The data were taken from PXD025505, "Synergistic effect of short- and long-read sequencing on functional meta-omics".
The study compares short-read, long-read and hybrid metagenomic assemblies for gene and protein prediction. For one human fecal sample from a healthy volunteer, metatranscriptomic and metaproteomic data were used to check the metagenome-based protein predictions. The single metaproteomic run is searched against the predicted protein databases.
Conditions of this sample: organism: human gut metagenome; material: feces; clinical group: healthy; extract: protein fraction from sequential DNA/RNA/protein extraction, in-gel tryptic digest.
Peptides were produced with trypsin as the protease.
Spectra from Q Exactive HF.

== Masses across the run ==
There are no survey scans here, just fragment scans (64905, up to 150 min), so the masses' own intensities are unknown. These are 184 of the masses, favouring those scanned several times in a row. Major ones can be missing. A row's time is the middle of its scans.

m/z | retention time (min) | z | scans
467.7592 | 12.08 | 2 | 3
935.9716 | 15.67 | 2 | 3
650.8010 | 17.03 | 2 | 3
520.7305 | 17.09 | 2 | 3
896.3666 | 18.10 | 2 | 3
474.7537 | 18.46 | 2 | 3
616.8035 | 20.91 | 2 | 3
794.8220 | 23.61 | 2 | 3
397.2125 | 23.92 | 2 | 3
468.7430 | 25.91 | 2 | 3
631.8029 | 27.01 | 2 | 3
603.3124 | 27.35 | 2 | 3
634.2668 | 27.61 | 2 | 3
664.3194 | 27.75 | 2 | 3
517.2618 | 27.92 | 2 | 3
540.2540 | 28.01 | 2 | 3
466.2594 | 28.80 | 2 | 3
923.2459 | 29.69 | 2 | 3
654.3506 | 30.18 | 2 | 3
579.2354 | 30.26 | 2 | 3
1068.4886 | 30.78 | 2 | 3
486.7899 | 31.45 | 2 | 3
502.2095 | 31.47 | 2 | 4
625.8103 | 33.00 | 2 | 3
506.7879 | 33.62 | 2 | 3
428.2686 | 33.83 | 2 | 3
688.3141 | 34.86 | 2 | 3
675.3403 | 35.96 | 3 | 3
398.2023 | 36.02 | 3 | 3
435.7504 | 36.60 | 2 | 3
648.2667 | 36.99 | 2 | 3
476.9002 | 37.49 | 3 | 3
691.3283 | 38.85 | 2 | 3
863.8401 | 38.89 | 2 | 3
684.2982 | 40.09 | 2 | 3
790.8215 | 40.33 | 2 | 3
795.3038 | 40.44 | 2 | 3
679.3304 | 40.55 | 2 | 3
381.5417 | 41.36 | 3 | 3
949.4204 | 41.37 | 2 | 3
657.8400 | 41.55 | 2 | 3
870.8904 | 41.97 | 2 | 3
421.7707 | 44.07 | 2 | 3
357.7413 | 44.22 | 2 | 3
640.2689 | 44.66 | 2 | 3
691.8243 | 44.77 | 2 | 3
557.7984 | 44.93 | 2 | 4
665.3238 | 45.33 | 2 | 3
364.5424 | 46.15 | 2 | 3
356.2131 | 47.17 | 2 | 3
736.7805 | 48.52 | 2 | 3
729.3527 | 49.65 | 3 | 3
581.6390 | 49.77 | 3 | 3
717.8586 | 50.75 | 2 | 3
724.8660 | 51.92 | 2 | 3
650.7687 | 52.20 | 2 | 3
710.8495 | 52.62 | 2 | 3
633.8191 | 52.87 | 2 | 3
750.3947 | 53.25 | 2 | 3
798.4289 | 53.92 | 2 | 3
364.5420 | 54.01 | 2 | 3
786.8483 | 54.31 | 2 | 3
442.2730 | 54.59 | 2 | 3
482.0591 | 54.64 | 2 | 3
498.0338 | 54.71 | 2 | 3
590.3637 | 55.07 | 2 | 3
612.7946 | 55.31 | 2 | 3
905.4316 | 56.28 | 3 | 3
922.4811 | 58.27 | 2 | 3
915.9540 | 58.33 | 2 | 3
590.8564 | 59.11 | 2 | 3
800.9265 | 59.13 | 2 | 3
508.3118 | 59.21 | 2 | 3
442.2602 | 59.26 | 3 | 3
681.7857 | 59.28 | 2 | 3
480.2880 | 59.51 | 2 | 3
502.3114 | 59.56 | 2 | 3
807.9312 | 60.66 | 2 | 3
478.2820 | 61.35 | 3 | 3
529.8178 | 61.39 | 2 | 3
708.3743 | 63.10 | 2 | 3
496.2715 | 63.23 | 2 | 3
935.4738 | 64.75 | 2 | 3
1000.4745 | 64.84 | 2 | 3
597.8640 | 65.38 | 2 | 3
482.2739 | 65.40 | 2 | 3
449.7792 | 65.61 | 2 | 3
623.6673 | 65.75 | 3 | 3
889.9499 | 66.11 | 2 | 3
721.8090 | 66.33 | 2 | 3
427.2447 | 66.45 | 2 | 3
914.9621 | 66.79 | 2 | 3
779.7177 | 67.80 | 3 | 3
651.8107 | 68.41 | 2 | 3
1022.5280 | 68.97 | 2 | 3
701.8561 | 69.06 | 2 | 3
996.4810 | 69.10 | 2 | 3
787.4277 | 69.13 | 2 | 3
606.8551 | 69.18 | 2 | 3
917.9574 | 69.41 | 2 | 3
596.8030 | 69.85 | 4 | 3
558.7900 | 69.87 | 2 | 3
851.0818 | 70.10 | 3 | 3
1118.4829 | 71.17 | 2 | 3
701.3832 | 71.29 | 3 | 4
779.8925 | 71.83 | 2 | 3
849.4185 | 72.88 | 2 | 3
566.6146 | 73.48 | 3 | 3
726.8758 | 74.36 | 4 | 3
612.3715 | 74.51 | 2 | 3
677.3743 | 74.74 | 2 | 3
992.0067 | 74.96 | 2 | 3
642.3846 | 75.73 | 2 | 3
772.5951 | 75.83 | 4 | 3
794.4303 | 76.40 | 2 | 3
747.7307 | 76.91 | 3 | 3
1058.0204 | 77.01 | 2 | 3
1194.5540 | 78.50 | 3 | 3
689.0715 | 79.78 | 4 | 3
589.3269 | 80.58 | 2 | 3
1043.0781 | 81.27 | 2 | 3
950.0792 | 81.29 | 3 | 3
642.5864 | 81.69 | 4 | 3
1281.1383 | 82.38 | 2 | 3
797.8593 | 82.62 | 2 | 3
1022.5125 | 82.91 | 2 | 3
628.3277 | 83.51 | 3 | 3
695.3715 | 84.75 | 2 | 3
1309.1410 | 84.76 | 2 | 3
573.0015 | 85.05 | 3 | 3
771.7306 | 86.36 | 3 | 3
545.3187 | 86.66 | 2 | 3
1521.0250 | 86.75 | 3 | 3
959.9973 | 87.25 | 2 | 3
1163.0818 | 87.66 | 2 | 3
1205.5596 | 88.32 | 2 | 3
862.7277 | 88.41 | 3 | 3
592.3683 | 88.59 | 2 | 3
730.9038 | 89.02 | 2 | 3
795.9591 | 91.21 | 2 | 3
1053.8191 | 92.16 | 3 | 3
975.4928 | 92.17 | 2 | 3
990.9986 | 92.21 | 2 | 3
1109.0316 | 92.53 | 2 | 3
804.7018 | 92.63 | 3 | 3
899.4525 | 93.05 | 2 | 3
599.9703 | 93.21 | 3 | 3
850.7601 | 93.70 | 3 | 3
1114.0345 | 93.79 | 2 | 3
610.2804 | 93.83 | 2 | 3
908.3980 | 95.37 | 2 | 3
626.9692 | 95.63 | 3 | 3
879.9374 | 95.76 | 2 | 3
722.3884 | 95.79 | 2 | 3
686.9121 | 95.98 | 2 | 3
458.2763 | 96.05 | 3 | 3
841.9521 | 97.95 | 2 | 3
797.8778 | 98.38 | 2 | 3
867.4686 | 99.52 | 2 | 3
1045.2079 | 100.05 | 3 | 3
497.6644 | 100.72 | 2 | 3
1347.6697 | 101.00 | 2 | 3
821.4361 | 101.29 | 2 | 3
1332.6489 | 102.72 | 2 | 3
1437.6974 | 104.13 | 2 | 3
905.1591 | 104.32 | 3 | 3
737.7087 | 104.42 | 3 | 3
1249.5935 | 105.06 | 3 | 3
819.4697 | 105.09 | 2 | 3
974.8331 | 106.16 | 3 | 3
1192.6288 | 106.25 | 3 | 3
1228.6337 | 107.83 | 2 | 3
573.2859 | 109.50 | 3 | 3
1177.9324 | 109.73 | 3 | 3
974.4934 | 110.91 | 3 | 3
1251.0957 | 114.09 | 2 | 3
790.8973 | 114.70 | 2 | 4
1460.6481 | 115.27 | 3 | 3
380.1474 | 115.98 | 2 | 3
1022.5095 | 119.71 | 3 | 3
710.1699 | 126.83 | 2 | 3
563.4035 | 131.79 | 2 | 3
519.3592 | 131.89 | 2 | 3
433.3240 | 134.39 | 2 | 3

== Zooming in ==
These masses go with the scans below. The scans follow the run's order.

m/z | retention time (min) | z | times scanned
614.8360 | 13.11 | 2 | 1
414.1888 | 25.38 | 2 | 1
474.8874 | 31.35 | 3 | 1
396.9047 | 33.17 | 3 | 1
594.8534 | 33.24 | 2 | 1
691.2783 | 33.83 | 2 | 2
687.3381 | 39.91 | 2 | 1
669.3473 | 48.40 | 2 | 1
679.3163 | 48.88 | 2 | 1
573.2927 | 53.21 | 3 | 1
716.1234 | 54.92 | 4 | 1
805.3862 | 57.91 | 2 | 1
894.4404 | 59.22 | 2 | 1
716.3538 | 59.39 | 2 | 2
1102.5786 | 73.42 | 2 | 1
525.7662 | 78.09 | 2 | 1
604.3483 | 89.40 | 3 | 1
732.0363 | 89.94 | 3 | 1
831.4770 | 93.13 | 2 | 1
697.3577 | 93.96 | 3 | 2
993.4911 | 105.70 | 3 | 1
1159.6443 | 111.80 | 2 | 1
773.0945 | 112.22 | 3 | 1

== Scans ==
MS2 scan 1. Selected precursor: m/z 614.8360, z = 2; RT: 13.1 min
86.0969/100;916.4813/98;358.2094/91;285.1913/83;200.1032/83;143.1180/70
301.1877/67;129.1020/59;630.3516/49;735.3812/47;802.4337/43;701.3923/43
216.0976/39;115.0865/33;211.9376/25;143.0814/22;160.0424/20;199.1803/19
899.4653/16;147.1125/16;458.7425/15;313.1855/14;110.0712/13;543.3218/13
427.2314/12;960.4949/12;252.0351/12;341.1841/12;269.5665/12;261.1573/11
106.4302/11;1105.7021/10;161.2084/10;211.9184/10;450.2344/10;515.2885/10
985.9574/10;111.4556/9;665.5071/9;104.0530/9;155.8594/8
Best match: AAGINTASGKPNK
Certainty: 99%
Peak identities: y1 147.1125, y2 261.1573, y3 358.2094, y5 543.3218, y6 630.3516, y7 701.3923, y8 802.4337, y9 916.4813, y9^2+ 458.7425, y10^2+ 515.2885, b2 143.0814, b3 200.1032, b4 313.1855, b5 427.2314, y1-H2O 129.1020, y3-NH3 341.1841, y9-NH3 899.4653, y9-NH3^2+ 450.2344, a2 115.0865, a4 285.1913, int. NT 216.0976, immonium L/I 86.0969

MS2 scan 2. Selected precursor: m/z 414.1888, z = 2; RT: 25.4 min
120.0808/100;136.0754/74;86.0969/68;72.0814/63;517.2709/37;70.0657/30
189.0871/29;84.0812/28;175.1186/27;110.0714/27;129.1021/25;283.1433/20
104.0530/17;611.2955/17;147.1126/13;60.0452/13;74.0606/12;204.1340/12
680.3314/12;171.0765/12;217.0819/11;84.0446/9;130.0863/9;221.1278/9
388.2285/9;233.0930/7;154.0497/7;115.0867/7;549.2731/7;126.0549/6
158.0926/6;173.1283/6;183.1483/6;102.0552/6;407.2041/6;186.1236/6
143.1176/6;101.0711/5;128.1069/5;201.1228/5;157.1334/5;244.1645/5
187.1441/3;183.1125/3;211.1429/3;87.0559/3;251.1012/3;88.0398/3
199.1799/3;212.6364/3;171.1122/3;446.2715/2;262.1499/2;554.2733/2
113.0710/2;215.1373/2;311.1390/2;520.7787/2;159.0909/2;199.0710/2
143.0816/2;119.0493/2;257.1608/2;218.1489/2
Best match: SEGFMTR
Certainty: 95%
Peak identities: y1 175.1186, y3 407.2041, y4 554.2733, y5 611.2955, b2 217.0819, y1-NH3 158.0926, b2-H2O 199.0710, a1 60.0452, a2 189.0871, immonium T 74.0606, immonium E-H2O 84.0446, immonium E 102.0552, immonium M 104.0530, immonium F 120.0808

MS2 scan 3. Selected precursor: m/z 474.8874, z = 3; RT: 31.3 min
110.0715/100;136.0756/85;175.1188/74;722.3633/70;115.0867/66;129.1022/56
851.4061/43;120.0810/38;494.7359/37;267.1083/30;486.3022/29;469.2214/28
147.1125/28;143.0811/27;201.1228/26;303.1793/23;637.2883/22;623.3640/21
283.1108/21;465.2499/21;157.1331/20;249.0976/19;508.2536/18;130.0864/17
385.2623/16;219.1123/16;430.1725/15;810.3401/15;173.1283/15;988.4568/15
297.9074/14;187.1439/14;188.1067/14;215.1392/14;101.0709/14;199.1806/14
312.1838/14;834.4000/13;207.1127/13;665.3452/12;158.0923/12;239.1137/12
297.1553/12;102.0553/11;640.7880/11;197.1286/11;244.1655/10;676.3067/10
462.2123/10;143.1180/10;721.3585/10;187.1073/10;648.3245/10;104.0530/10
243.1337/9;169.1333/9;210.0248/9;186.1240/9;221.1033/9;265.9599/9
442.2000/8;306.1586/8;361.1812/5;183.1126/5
Best match: AAYEHEGPVYMR
Certainty: 99%
Peak identities: y1 175.1188, y2 306.1586, y3 469.2214, y5 665.3452, y6 722.3633, y7 851.4061, y8 988.4568, y8^2+ 494.7359, y10^2+ 640.7880, y11^2+ 676.3067, b2 143.0811, y1-NH3 158.0923, a2 115.0867, int. PV-CO 169.1333, int. PV 197.1286, int. EH-CO 239.1137, int. EH-H2O 249.0976, int. EH 267.1083, int. YEH 430.1725, immonium E 102.0553, immonium M 104.0530, immonium H 110.0715, immonium Y 136.0756

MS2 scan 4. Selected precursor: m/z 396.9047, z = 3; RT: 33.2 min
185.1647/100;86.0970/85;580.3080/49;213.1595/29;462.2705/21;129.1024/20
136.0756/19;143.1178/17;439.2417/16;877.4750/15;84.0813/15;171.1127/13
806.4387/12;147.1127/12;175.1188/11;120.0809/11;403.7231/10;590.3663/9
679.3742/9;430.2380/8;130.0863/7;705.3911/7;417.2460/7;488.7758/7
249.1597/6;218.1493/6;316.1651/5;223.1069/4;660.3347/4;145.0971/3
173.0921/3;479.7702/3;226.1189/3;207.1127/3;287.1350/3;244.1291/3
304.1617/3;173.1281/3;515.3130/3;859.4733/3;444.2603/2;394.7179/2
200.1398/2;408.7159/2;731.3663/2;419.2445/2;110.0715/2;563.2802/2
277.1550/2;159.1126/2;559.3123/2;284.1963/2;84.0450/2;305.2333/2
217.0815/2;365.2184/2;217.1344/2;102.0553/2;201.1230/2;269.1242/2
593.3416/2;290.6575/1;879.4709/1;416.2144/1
Best match: VLVATDKPFAK
Certainty: 99%
Peak identities: y1 147.1127, y2 218.1493, y3 365.2184, y4 462.2705, y5 590.3663, y6 705.3911, y7 806.4387, y7^2+ 403.7231, y8 877.4750, y8^2+ 439.2417, y9^2+ 488.7758, b2 213.1595, y1-H2O 129.1024, y1-NH3 130.0863, y2-H2O 200.1398, y2-NH3 201.1230, y4-H2O 444.2603, y7-H2O^2+ 394.7179, y8-H2O 859.4733, y8-H2O^2+ 430.2380, y9-H2O^2+ 479.7702, a2 185.1647, int. VA-CO 143.1178, int. AT-CO 145.0971, int. VA 171.1127, int. AT 173.0921, int. TD 217.0815, int. DK 244.1291, int. LVA 284.1963, int. PFA 316.1651, int. ATDK 416.2144, immonium K-NH3 84.0813, immonium L/I 86.0970, immonium F 120.0809

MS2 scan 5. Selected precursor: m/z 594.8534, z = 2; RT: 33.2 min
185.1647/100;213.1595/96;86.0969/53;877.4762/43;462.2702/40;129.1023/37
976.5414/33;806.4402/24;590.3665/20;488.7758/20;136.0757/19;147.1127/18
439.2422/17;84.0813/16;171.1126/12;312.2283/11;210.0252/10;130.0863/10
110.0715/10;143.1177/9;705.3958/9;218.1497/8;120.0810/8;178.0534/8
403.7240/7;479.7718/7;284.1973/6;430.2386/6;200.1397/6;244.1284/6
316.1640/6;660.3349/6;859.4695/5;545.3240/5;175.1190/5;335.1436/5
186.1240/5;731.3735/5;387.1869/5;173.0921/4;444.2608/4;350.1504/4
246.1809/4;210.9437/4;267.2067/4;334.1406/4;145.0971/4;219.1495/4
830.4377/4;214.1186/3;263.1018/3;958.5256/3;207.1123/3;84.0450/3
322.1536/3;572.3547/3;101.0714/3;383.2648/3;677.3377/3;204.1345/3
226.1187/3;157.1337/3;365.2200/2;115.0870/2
The same neutral mass as scan 4, at another charge and at about the same time. Shared peaks include that scan's y4, y5, y6, y7, y7^2+, y8, y8^2+ and y9^2+.
Best match: VLVATDKPFAK
Certainty: 99%
Peak identities: y1 147.1127, y2 218.1497, y3 365.2200, y4 462.2702, y5 590.3665, y6 705.3958, y7 806.4402, y7^2+ 403.7240, y8 877.4762, y8^2+ 439.2422, y9 976.5414, y9^2+ 488.7758, y10^2+ 545.3240, b2 213.1595, b3 312.2283, b4 383.2648, y1-H2O 129.1023, y1-NH3 130.0863, y2-H2O 200.1397, y4-H2O 444.2608, y8-H2O 859.4695, y8-H2O^2+ 430.2386, y9-H2O^2+ 479.7718, a2 185.1647, int. VA-CO 143.1177, int. AT-CO 145.0971, int. VA 171.1126, int. AT 173.0921, int. DK 244.1284, int. LVA 284.1973, int. PFA 316.1640, int. VATD 387.1869, immonium K-NH3 84.0813, immonium L/I 86.0969, immonium F 120.0810

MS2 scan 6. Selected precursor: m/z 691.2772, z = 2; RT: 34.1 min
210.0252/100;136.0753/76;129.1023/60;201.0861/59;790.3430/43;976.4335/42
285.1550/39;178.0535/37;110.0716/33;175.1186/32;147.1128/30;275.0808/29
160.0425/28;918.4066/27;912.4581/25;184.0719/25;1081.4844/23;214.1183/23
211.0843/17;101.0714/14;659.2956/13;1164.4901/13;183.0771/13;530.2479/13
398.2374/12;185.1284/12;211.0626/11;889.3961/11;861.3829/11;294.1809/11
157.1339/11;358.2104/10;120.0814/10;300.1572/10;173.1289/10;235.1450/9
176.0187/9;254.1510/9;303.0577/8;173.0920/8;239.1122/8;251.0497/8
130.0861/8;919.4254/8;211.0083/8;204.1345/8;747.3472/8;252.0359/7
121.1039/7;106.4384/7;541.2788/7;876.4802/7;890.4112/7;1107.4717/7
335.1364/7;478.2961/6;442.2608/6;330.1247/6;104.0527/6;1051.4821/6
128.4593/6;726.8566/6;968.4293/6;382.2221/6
Best match: GC(cam)GMSVMEMSHR
Certainty: 99%
Peak identities: y1 175.1186, y4 530.2479, y5 659.2956, y6 790.3430, y7 889.3961, y8 976.4335, y9 1107.4717, y10 1164.4901, b3 275.0808, immonium M 104.0527, immonium H 110.0716

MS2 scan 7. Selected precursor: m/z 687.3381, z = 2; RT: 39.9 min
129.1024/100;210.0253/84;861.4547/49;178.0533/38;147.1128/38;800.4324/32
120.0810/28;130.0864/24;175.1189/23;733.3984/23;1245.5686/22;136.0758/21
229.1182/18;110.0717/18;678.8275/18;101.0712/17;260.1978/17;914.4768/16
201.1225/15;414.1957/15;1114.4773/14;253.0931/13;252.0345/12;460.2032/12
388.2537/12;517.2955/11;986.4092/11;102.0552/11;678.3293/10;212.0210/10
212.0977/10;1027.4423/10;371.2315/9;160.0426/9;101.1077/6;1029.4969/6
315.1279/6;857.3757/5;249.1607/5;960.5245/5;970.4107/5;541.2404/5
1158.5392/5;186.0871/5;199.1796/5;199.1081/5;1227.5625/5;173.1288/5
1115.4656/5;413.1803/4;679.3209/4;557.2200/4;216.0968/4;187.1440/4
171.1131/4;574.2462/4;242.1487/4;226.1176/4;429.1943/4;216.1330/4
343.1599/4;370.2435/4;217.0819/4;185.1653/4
Best match: KSEDNPWEQLK
Certainty: 99%
Peak identities: y1 147.1128, y2 260.1978, y3 388.2537, y4 517.2955, y6 800.4324, y7 914.4768, y8 1029.4969, y9 1158.5392, y10 1245.5686, b2 216.1330, b4 460.2032, b5 574.2462, b7 857.3757, b7^2+ 429.1943, b8 986.4092, b9 1114.4773, b10 1227.5625, y1-H2O 129.1024, y1-NH3 130.0864, y3-H2O 370.2435, y3-NH3 371.2315, b2-NH3 199.1081, b5-NH3 557.2200, a1 101.1077, prec-H2O^2+ 678.3293, prec-NH3^2+ 678.8275, int. PWE 413.1803, int. PWEQ 541.2404, immonium Q 101.0712, immonium E 102.0552

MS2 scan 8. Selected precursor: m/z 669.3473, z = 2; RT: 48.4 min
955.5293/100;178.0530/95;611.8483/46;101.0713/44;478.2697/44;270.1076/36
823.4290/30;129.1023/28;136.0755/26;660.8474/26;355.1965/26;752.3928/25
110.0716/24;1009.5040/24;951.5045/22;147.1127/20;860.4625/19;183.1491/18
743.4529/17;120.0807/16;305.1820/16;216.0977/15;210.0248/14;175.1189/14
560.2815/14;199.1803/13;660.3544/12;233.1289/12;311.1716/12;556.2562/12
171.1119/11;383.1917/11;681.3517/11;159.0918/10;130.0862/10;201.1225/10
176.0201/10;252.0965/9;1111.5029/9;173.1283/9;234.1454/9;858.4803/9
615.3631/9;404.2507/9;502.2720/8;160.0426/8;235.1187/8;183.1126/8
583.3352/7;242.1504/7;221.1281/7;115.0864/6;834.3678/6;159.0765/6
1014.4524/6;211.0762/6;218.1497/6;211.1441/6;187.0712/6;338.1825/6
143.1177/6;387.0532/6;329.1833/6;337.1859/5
Best match: LSQWAANYVASK
Certainty: 99%
Peak identities: y1 147.1127, y2 234.1454, y3 305.1820, y4 404.2507, y6 681.3517, y7 752.3928, y8 823.4290, y9 1009.5040, b2 201.1225, b3 329.1833, y1-H2O 129.1023, y1-NH3 130.0862, y10-H2O^2+ 560.2815, b2-H2O 183.1126, b3-H2O 311.1716, a2 173.1283, immonium Q 101.0713, immonium Y 136.0755, immonium W 159.0918

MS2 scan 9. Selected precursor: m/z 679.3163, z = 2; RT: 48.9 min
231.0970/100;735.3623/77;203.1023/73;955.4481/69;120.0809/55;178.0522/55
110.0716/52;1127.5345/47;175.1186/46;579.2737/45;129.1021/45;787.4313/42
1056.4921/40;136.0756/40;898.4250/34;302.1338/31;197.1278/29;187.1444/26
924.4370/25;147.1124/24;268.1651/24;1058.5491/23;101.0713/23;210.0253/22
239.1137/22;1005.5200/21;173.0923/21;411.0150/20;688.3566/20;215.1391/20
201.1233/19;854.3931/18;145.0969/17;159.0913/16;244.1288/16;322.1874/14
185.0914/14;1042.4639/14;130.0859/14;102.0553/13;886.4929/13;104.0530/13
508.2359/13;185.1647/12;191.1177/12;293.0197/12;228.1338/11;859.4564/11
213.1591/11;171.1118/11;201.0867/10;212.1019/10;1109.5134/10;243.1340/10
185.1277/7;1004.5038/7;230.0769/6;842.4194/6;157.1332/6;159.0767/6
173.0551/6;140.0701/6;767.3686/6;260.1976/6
Best match: SGVAGMSGVSSDFR picked at isotope +1
Certainty: 80%
Not ruled out: anything else 20%
Peak identities: y1 175.1186, y2 322.1874, y7 767.3686, y8 854.3931, y10 1042.4639, b3 244.1288, immonium M 104.0530, immonium F 120.0809

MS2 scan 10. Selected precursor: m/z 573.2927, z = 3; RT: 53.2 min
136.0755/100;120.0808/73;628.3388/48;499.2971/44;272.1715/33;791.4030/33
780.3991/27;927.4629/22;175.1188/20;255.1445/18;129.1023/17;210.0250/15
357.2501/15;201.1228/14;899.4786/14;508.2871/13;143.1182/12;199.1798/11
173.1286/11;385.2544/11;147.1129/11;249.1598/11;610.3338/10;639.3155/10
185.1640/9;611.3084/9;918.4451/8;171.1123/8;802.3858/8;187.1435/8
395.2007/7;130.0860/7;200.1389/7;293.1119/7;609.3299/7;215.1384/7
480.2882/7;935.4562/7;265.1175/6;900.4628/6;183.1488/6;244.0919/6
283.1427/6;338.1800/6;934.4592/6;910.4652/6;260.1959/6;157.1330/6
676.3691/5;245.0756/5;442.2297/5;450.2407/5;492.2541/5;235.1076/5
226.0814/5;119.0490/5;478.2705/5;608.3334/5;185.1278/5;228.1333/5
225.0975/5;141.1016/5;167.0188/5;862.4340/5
Best match: GISHITGGGFYENIPR
Certainty: 99%
Peak identities: y1 175.1188, y2 272.1715, y3 385.2544, y4 499.2971, y5 628.3388, y6 791.4030, b2 171.1123, b4 395.2007, b5 508.2871, b6 609.3299, b9 780.3991, b10 927.4629, y2-NH3 255.1445, y5-H2O 610.3338, y5-NH3 611.3084, a2 143.1182, a5 480.2882, int. IS-CO 173.1286, int. IT-CO 187.1435, int. NI-CO 200.1389, int. IS 201.1228, int. IT 215.1384, int. SH 225.0975, int. EN-H2O 226.0814, int. NI 228.1333, int. EN 244.0919, int. YE-CO 265.1175, int. YE 293.1119, int. ISH 338.1800, immonium F 120.0808, immonium Y 136.0755

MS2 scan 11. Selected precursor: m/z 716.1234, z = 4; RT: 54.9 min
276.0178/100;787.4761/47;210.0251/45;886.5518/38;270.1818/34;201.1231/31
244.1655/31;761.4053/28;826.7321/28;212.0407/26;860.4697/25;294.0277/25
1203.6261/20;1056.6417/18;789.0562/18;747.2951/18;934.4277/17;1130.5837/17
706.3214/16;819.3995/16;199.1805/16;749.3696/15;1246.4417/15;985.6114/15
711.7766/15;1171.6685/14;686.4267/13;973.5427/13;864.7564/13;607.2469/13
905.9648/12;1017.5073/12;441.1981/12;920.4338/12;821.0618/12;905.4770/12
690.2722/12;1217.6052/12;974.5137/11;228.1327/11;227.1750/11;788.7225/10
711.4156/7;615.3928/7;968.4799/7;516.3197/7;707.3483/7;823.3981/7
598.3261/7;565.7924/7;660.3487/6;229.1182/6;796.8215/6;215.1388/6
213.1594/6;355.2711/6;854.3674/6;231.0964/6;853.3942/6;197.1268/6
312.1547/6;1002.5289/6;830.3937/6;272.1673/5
Best match: VGLINSGGESHGESDLHDAVVTAVVNKR picked at isotope +1
Certainty: 95%
Peak identities: y4 516.3197, y5 615.3928, y6 686.4267, y7 787.4761, y8 886.5518, y9 985.6114, y10 1056.6417, y11 1171.6685, y13^2+ 711.4156, y17^2+ 905.4770, y19^2+ 1017.5073, y23^3+ 788.7225, y24^3+ 826.7321, b3 270.1818, b23^3+ 749.3696, y23^3+ 13C 789.0562

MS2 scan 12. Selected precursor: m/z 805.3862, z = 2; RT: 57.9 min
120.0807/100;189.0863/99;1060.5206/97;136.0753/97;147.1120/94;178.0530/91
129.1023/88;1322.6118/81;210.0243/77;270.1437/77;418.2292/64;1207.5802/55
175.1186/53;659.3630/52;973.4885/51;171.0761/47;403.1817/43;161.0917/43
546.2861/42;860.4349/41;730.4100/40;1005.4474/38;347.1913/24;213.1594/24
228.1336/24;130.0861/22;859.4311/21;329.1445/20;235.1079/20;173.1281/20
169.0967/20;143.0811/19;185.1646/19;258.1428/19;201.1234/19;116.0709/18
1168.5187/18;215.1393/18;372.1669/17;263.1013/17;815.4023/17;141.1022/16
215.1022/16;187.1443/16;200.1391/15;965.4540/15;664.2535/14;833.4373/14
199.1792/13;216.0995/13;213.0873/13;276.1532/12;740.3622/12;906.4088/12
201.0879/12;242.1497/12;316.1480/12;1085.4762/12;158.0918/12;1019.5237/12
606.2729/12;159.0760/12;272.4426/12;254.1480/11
Best match: STVDFSNEALQAAEK
Certainty: 99%
Peak identities: y1 147.1120, y2 276.1532, y3 347.1913, y4 418.2292, y5 546.2861, y6 659.3630, y7 730.4100, y9 973.4885, y10 1060.5206, y11 1207.5802, y12 1322.6118, b2 189.0863, b4 403.1817, y1-H2O 129.1023, y1-NH3 130.0861, y2-H2O 258.1428, b2-H2O 171.0761, b3-H2O 270.1437, a2 161.0917, int. AA 143.0811, int. TV-CO 173.1281, int. EA 201.0879, int. TV 201.1234, int. VD 215.1022, int. FS 235.1079, int. LQ 242.1497, int. DF 263.1013, int. TVD 316.1480, immonium F 120.0807

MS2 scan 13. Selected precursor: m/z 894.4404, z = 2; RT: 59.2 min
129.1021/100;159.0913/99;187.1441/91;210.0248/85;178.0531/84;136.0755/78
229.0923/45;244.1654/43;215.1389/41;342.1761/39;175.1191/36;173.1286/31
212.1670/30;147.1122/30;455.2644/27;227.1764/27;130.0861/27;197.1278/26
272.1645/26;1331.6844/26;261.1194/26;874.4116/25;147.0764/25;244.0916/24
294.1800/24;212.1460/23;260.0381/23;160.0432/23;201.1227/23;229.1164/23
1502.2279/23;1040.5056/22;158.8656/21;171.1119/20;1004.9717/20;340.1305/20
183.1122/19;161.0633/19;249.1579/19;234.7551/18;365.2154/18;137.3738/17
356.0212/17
Best match: no confident match

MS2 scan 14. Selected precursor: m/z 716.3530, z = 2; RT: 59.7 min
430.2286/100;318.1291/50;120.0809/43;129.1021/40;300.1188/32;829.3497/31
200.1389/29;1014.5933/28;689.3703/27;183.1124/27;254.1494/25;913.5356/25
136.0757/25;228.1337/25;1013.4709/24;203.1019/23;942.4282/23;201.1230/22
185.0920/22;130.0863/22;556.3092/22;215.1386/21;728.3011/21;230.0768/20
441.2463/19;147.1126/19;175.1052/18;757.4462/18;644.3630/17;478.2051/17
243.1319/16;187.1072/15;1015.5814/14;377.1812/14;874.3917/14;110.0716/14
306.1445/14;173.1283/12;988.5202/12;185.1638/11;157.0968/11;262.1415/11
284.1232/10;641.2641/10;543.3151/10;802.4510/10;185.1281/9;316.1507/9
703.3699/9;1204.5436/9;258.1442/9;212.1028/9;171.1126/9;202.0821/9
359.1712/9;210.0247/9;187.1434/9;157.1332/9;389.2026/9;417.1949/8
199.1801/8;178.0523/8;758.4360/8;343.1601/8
Best match: ISAFALTSYGC(cam)NK
Certainty: 99%
Peak identities: y1 147.1126, y4 478.2051, y5 641.2641, y6 728.3011, y7 829.3497, y8 942.4282, y9 1013.4709, b2 201.1230, y1-H2O 129.1021, y1-NH3 130.0863, b2-H2O 183.1124, b3-H2O 254.1494, a2 173.1283, int. SAF 306.1445, int. SAFA 377.1812, immonium F 120.0809, immonium Y 136.0757

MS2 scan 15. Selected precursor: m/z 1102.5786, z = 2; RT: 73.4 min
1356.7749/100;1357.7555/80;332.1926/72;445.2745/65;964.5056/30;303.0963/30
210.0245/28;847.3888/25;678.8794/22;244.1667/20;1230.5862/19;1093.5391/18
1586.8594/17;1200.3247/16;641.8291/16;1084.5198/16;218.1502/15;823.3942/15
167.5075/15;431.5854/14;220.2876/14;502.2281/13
Best match: YLGNAVNDPERPFTAILGGAK picked at isotope +1
Certainty: 90%
Peak identities: y2 218.1502, y4 332.1926, y5 445.2745, y13 1356.7749, y13^2+ 678.8794, b8 847.3888, b15^2+ 823.3942, b5-NH3 502.2281, prec-NH3^2+ 1093.5391

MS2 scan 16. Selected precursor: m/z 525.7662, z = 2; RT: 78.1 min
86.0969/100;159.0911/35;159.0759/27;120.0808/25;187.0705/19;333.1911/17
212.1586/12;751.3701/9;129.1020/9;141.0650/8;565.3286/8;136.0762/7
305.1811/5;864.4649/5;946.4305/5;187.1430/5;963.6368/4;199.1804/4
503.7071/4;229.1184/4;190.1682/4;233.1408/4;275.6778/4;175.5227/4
Best match: DALGDFVWK
Certainty: 60%
Not ruled out: anything else 40%
Peak identities: y2 333.1911, y6 751.3701, y7 864.4649, b2 187.0705, y1-H2O 129.1020, a2 159.0759, immonium L/I 86.0969, immonium F 120.0808, immonium W 159.0911

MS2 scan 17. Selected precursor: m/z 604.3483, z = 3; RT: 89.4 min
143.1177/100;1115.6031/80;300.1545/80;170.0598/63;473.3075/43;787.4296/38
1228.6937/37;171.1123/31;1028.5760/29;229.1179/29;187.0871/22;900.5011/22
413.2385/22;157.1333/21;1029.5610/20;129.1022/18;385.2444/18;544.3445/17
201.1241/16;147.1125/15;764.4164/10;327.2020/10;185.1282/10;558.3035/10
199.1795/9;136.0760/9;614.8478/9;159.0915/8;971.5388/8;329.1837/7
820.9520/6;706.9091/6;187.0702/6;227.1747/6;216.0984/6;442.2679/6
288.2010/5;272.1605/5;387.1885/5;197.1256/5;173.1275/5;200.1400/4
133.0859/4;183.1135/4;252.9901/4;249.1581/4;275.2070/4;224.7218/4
Best match: GIIDAILSGAINEAPTKK
Certainty: 99%
Peak identities: y1 147.1125, y2 275.2070, y4 473.3075, y5 544.3445, y7 787.4296, y10 1028.5760, y11 1115.6031, y11^2+ 558.3035, y12 1228.6937, y12^2+ 614.8478, y14^2+ 706.9091, y15^2+ 764.4164, b2 171.1123, y1-H2O 129.1022, a2 143.1177, int. AI-CO 157.1333, int. LS-CO 173.1275, int. LS-H2O 183.1135, int. AI 185.1282, int. DA 187.0702, int. II-CO 199.1795, int. LS 201.1241, int. SGA 216.0984, int. II 227.1747, int. ID 229.1179, int. IDA 300.1545, int. PTK 327.2020, int. LSGA 329.1837, int. AILS 385.2444, int. IIDA 413.2385

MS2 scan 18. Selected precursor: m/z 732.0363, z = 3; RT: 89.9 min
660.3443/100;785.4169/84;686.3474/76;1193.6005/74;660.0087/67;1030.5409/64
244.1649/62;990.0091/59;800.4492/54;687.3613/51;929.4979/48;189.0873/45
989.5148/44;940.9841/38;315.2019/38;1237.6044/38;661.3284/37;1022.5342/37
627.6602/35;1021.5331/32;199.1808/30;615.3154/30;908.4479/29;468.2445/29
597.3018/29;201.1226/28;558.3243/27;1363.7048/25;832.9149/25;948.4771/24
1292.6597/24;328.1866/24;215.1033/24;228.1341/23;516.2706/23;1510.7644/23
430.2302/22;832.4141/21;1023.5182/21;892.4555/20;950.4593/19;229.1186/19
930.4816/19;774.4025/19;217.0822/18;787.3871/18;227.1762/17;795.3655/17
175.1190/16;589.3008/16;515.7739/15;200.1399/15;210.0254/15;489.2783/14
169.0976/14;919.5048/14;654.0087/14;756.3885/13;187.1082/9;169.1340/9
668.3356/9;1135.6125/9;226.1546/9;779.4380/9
Best match: DTPPSSVFAVYTELEKDAPK
Certainty: 99%
Peak identities: y2 244.1649, y3 315.2019, y4 430.2302, y5 558.3243, y6 687.3613, y7 800.4492, y8 929.4979, y9 1030.5409, y9^2+ 515.7739, y10 1193.6005, y10^2+ 597.3018, y11 1292.6597, y12 1363.7048, y13 1510.7644, y16^2+ 892.4555, y17^2+ 940.9841, y17^3+ 627.6602, y18^2+ 989.5148, y18^3+ 660.0087, b2 217.0822, y2-H2O 226.1546, a2 189.0873, int. PPSSV 468.2445, int. PSSVFA 589.3008, int. PPSSVF 615.3154, y18^3+ 13C 660.3443, y18^2+ 13C 990.0091

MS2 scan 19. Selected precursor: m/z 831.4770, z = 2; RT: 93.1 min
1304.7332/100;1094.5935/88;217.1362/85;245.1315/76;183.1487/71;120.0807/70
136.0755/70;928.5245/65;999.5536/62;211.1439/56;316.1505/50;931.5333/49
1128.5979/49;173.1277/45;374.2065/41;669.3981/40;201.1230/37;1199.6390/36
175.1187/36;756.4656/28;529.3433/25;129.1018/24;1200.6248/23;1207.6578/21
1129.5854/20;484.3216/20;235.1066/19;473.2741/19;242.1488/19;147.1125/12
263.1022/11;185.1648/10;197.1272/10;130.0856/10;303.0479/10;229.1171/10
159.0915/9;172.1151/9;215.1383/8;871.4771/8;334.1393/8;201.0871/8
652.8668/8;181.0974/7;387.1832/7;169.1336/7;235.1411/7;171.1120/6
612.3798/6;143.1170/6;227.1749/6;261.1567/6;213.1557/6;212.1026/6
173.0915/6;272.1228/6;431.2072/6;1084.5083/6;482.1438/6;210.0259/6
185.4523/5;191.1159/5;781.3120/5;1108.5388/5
Best match: MILPIYVYGQPVLR
Certainty: 99%
Peak identities: y1 175.1187, y4 484.3216, y5 612.3798, y6 669.3981, y8 931.5333, y9 1094.5935, y11 1304.7332, y11^2+ 652.8668, b2 245.1315, a2 217.1362, int. PIY 374.2065, int. PIYV 473.2741, immonium Y 136.0755
Likely co-fragmented peptide: SLDFAEAGDNIGALLR (2+, m/z 831.43): b2 201.1230, b3 316.1505, y5 529.3433, y7 756.4656, y10 999.5536, y11 1128.5979, y12 1199.6390

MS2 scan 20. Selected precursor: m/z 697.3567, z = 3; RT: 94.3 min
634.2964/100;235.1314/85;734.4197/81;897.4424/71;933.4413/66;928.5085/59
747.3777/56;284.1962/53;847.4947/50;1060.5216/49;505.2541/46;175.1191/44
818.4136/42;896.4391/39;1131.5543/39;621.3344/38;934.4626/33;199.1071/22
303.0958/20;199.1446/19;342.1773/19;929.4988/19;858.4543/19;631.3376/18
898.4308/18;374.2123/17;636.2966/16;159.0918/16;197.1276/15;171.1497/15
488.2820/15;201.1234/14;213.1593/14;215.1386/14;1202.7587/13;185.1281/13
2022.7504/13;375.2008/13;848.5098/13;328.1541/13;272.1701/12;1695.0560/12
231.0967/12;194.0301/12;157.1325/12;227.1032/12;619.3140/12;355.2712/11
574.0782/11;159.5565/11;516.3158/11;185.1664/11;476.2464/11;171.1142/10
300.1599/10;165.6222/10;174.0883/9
Best match: VNQIGSLTETLDAIEMAQR picked at isotope +1
Certainty: 90%
Peak identities: y1 175.1191, y3 374.2123, y4 505.2541, y5 634.2964, y6 747.3777, y7 818.4136, y8 933.4413, b3 342.1773

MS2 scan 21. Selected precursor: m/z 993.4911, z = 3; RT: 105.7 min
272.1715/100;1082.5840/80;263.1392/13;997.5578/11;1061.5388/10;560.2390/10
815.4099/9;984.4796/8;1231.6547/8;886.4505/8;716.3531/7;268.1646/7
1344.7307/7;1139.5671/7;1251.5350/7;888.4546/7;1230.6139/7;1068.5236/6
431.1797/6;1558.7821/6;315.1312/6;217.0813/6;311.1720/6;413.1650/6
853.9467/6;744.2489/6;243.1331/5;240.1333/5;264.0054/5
Best match: DVDTFLGYANEENLEAIPVAVVTEDPR picked at isotope +2
Certainty: 55%
Not ruled out: anything else 45%
Peak identities: y2 272.1715, y6 716.3531, y7 815.4099, y8 886.4505, y10 1082.5840, b4 431.1797, b4-H2O 413.1650, b5-H2O 560.2390, int. DT 217.0813, int. LE 243.1331, int. PVA 268.1646, int. ANE 315.1312

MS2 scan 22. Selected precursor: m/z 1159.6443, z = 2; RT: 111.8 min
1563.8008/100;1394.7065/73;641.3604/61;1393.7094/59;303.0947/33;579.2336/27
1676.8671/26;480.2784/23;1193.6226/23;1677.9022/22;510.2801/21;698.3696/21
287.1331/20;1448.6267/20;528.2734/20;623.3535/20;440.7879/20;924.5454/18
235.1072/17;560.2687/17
Best match: IGIASQALGIAEGALEETIAYVK picked at isotope +1
Certainty: 60%
Not ruled out: anything else 40%
Peak identities: y4 480.2784, y11 1193.6226, y13 1393.7094, y15 1563.8008, y16 1676.8671, b7 641.3604, b10 924.5454, b7-H2O 623.3535, int. AY 235.1072, int. ASQ 287.1331, y13 13C 1394.7065

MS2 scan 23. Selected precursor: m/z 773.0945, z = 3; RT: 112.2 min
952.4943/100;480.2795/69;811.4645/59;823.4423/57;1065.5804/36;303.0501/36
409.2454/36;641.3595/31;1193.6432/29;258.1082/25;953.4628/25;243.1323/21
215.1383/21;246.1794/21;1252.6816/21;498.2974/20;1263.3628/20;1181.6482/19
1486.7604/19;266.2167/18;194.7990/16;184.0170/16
Best match: IGIASQALGIAEGALEETIAYVK
Certainty: 90%
Peak identities: y2 246.1794, y3 409.2454, y4 480.2795, y8 952.4943, y9 1065.5804, y11 1193.6432, b7 641.3595, b9 811.4645, b13 1181.6482, b14 1252.6816, int. TI 215.1383, int. LE 243.1323, int. AEG 258.1082

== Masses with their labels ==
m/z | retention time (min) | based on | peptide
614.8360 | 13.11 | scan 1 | AAGINTASGKPNK
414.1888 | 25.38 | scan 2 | SEGFMTR
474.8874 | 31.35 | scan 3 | AAYEHEGPVYMR
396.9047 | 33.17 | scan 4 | VLVATDKPFAK
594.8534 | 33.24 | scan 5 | VLVATDKPFAK
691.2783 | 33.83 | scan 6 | GC(cam)GMSVMEMSHR
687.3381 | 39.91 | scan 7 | KSEDNPWEQLK
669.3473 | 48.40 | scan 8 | LSQWAANYVASK
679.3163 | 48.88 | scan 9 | SGVAGMSGVSSDFR picked at isotope +1 (uncertain)
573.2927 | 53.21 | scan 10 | GISHITGGGFYENIPR
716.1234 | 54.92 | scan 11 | VGLINSGGESHGESDLHDAVVTAVVNKR picked at isotope +1
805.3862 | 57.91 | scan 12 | STVDFSNEALQAAEK
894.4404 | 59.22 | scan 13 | unknown
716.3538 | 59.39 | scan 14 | ISAFALTSYGC(cam)NK
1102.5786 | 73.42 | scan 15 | YLGNAVNDPERPFTAILGGAK picked at isotope +1
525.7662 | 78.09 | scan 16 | DALGDFVWK (uncertain)
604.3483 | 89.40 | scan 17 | GIIDAILSGAINEAPTKK
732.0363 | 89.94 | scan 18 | DTPPSSVFAVYTELEKDAPK
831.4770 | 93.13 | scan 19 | MILPIYVYGQPVLR
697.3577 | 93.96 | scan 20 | VNQIGSLTETLDAIEMAQR picked at isotope +1
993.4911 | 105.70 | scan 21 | DVDTFLGYANEENLEAIPVAVVTEDPR picked at isotope +2 (uncertain)
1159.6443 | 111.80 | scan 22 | IGIASQALGIAEGALEETIAYVK picked at isotope +1 (uncertain)
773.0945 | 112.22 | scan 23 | IGIASQALGIAEGALEETIAYVK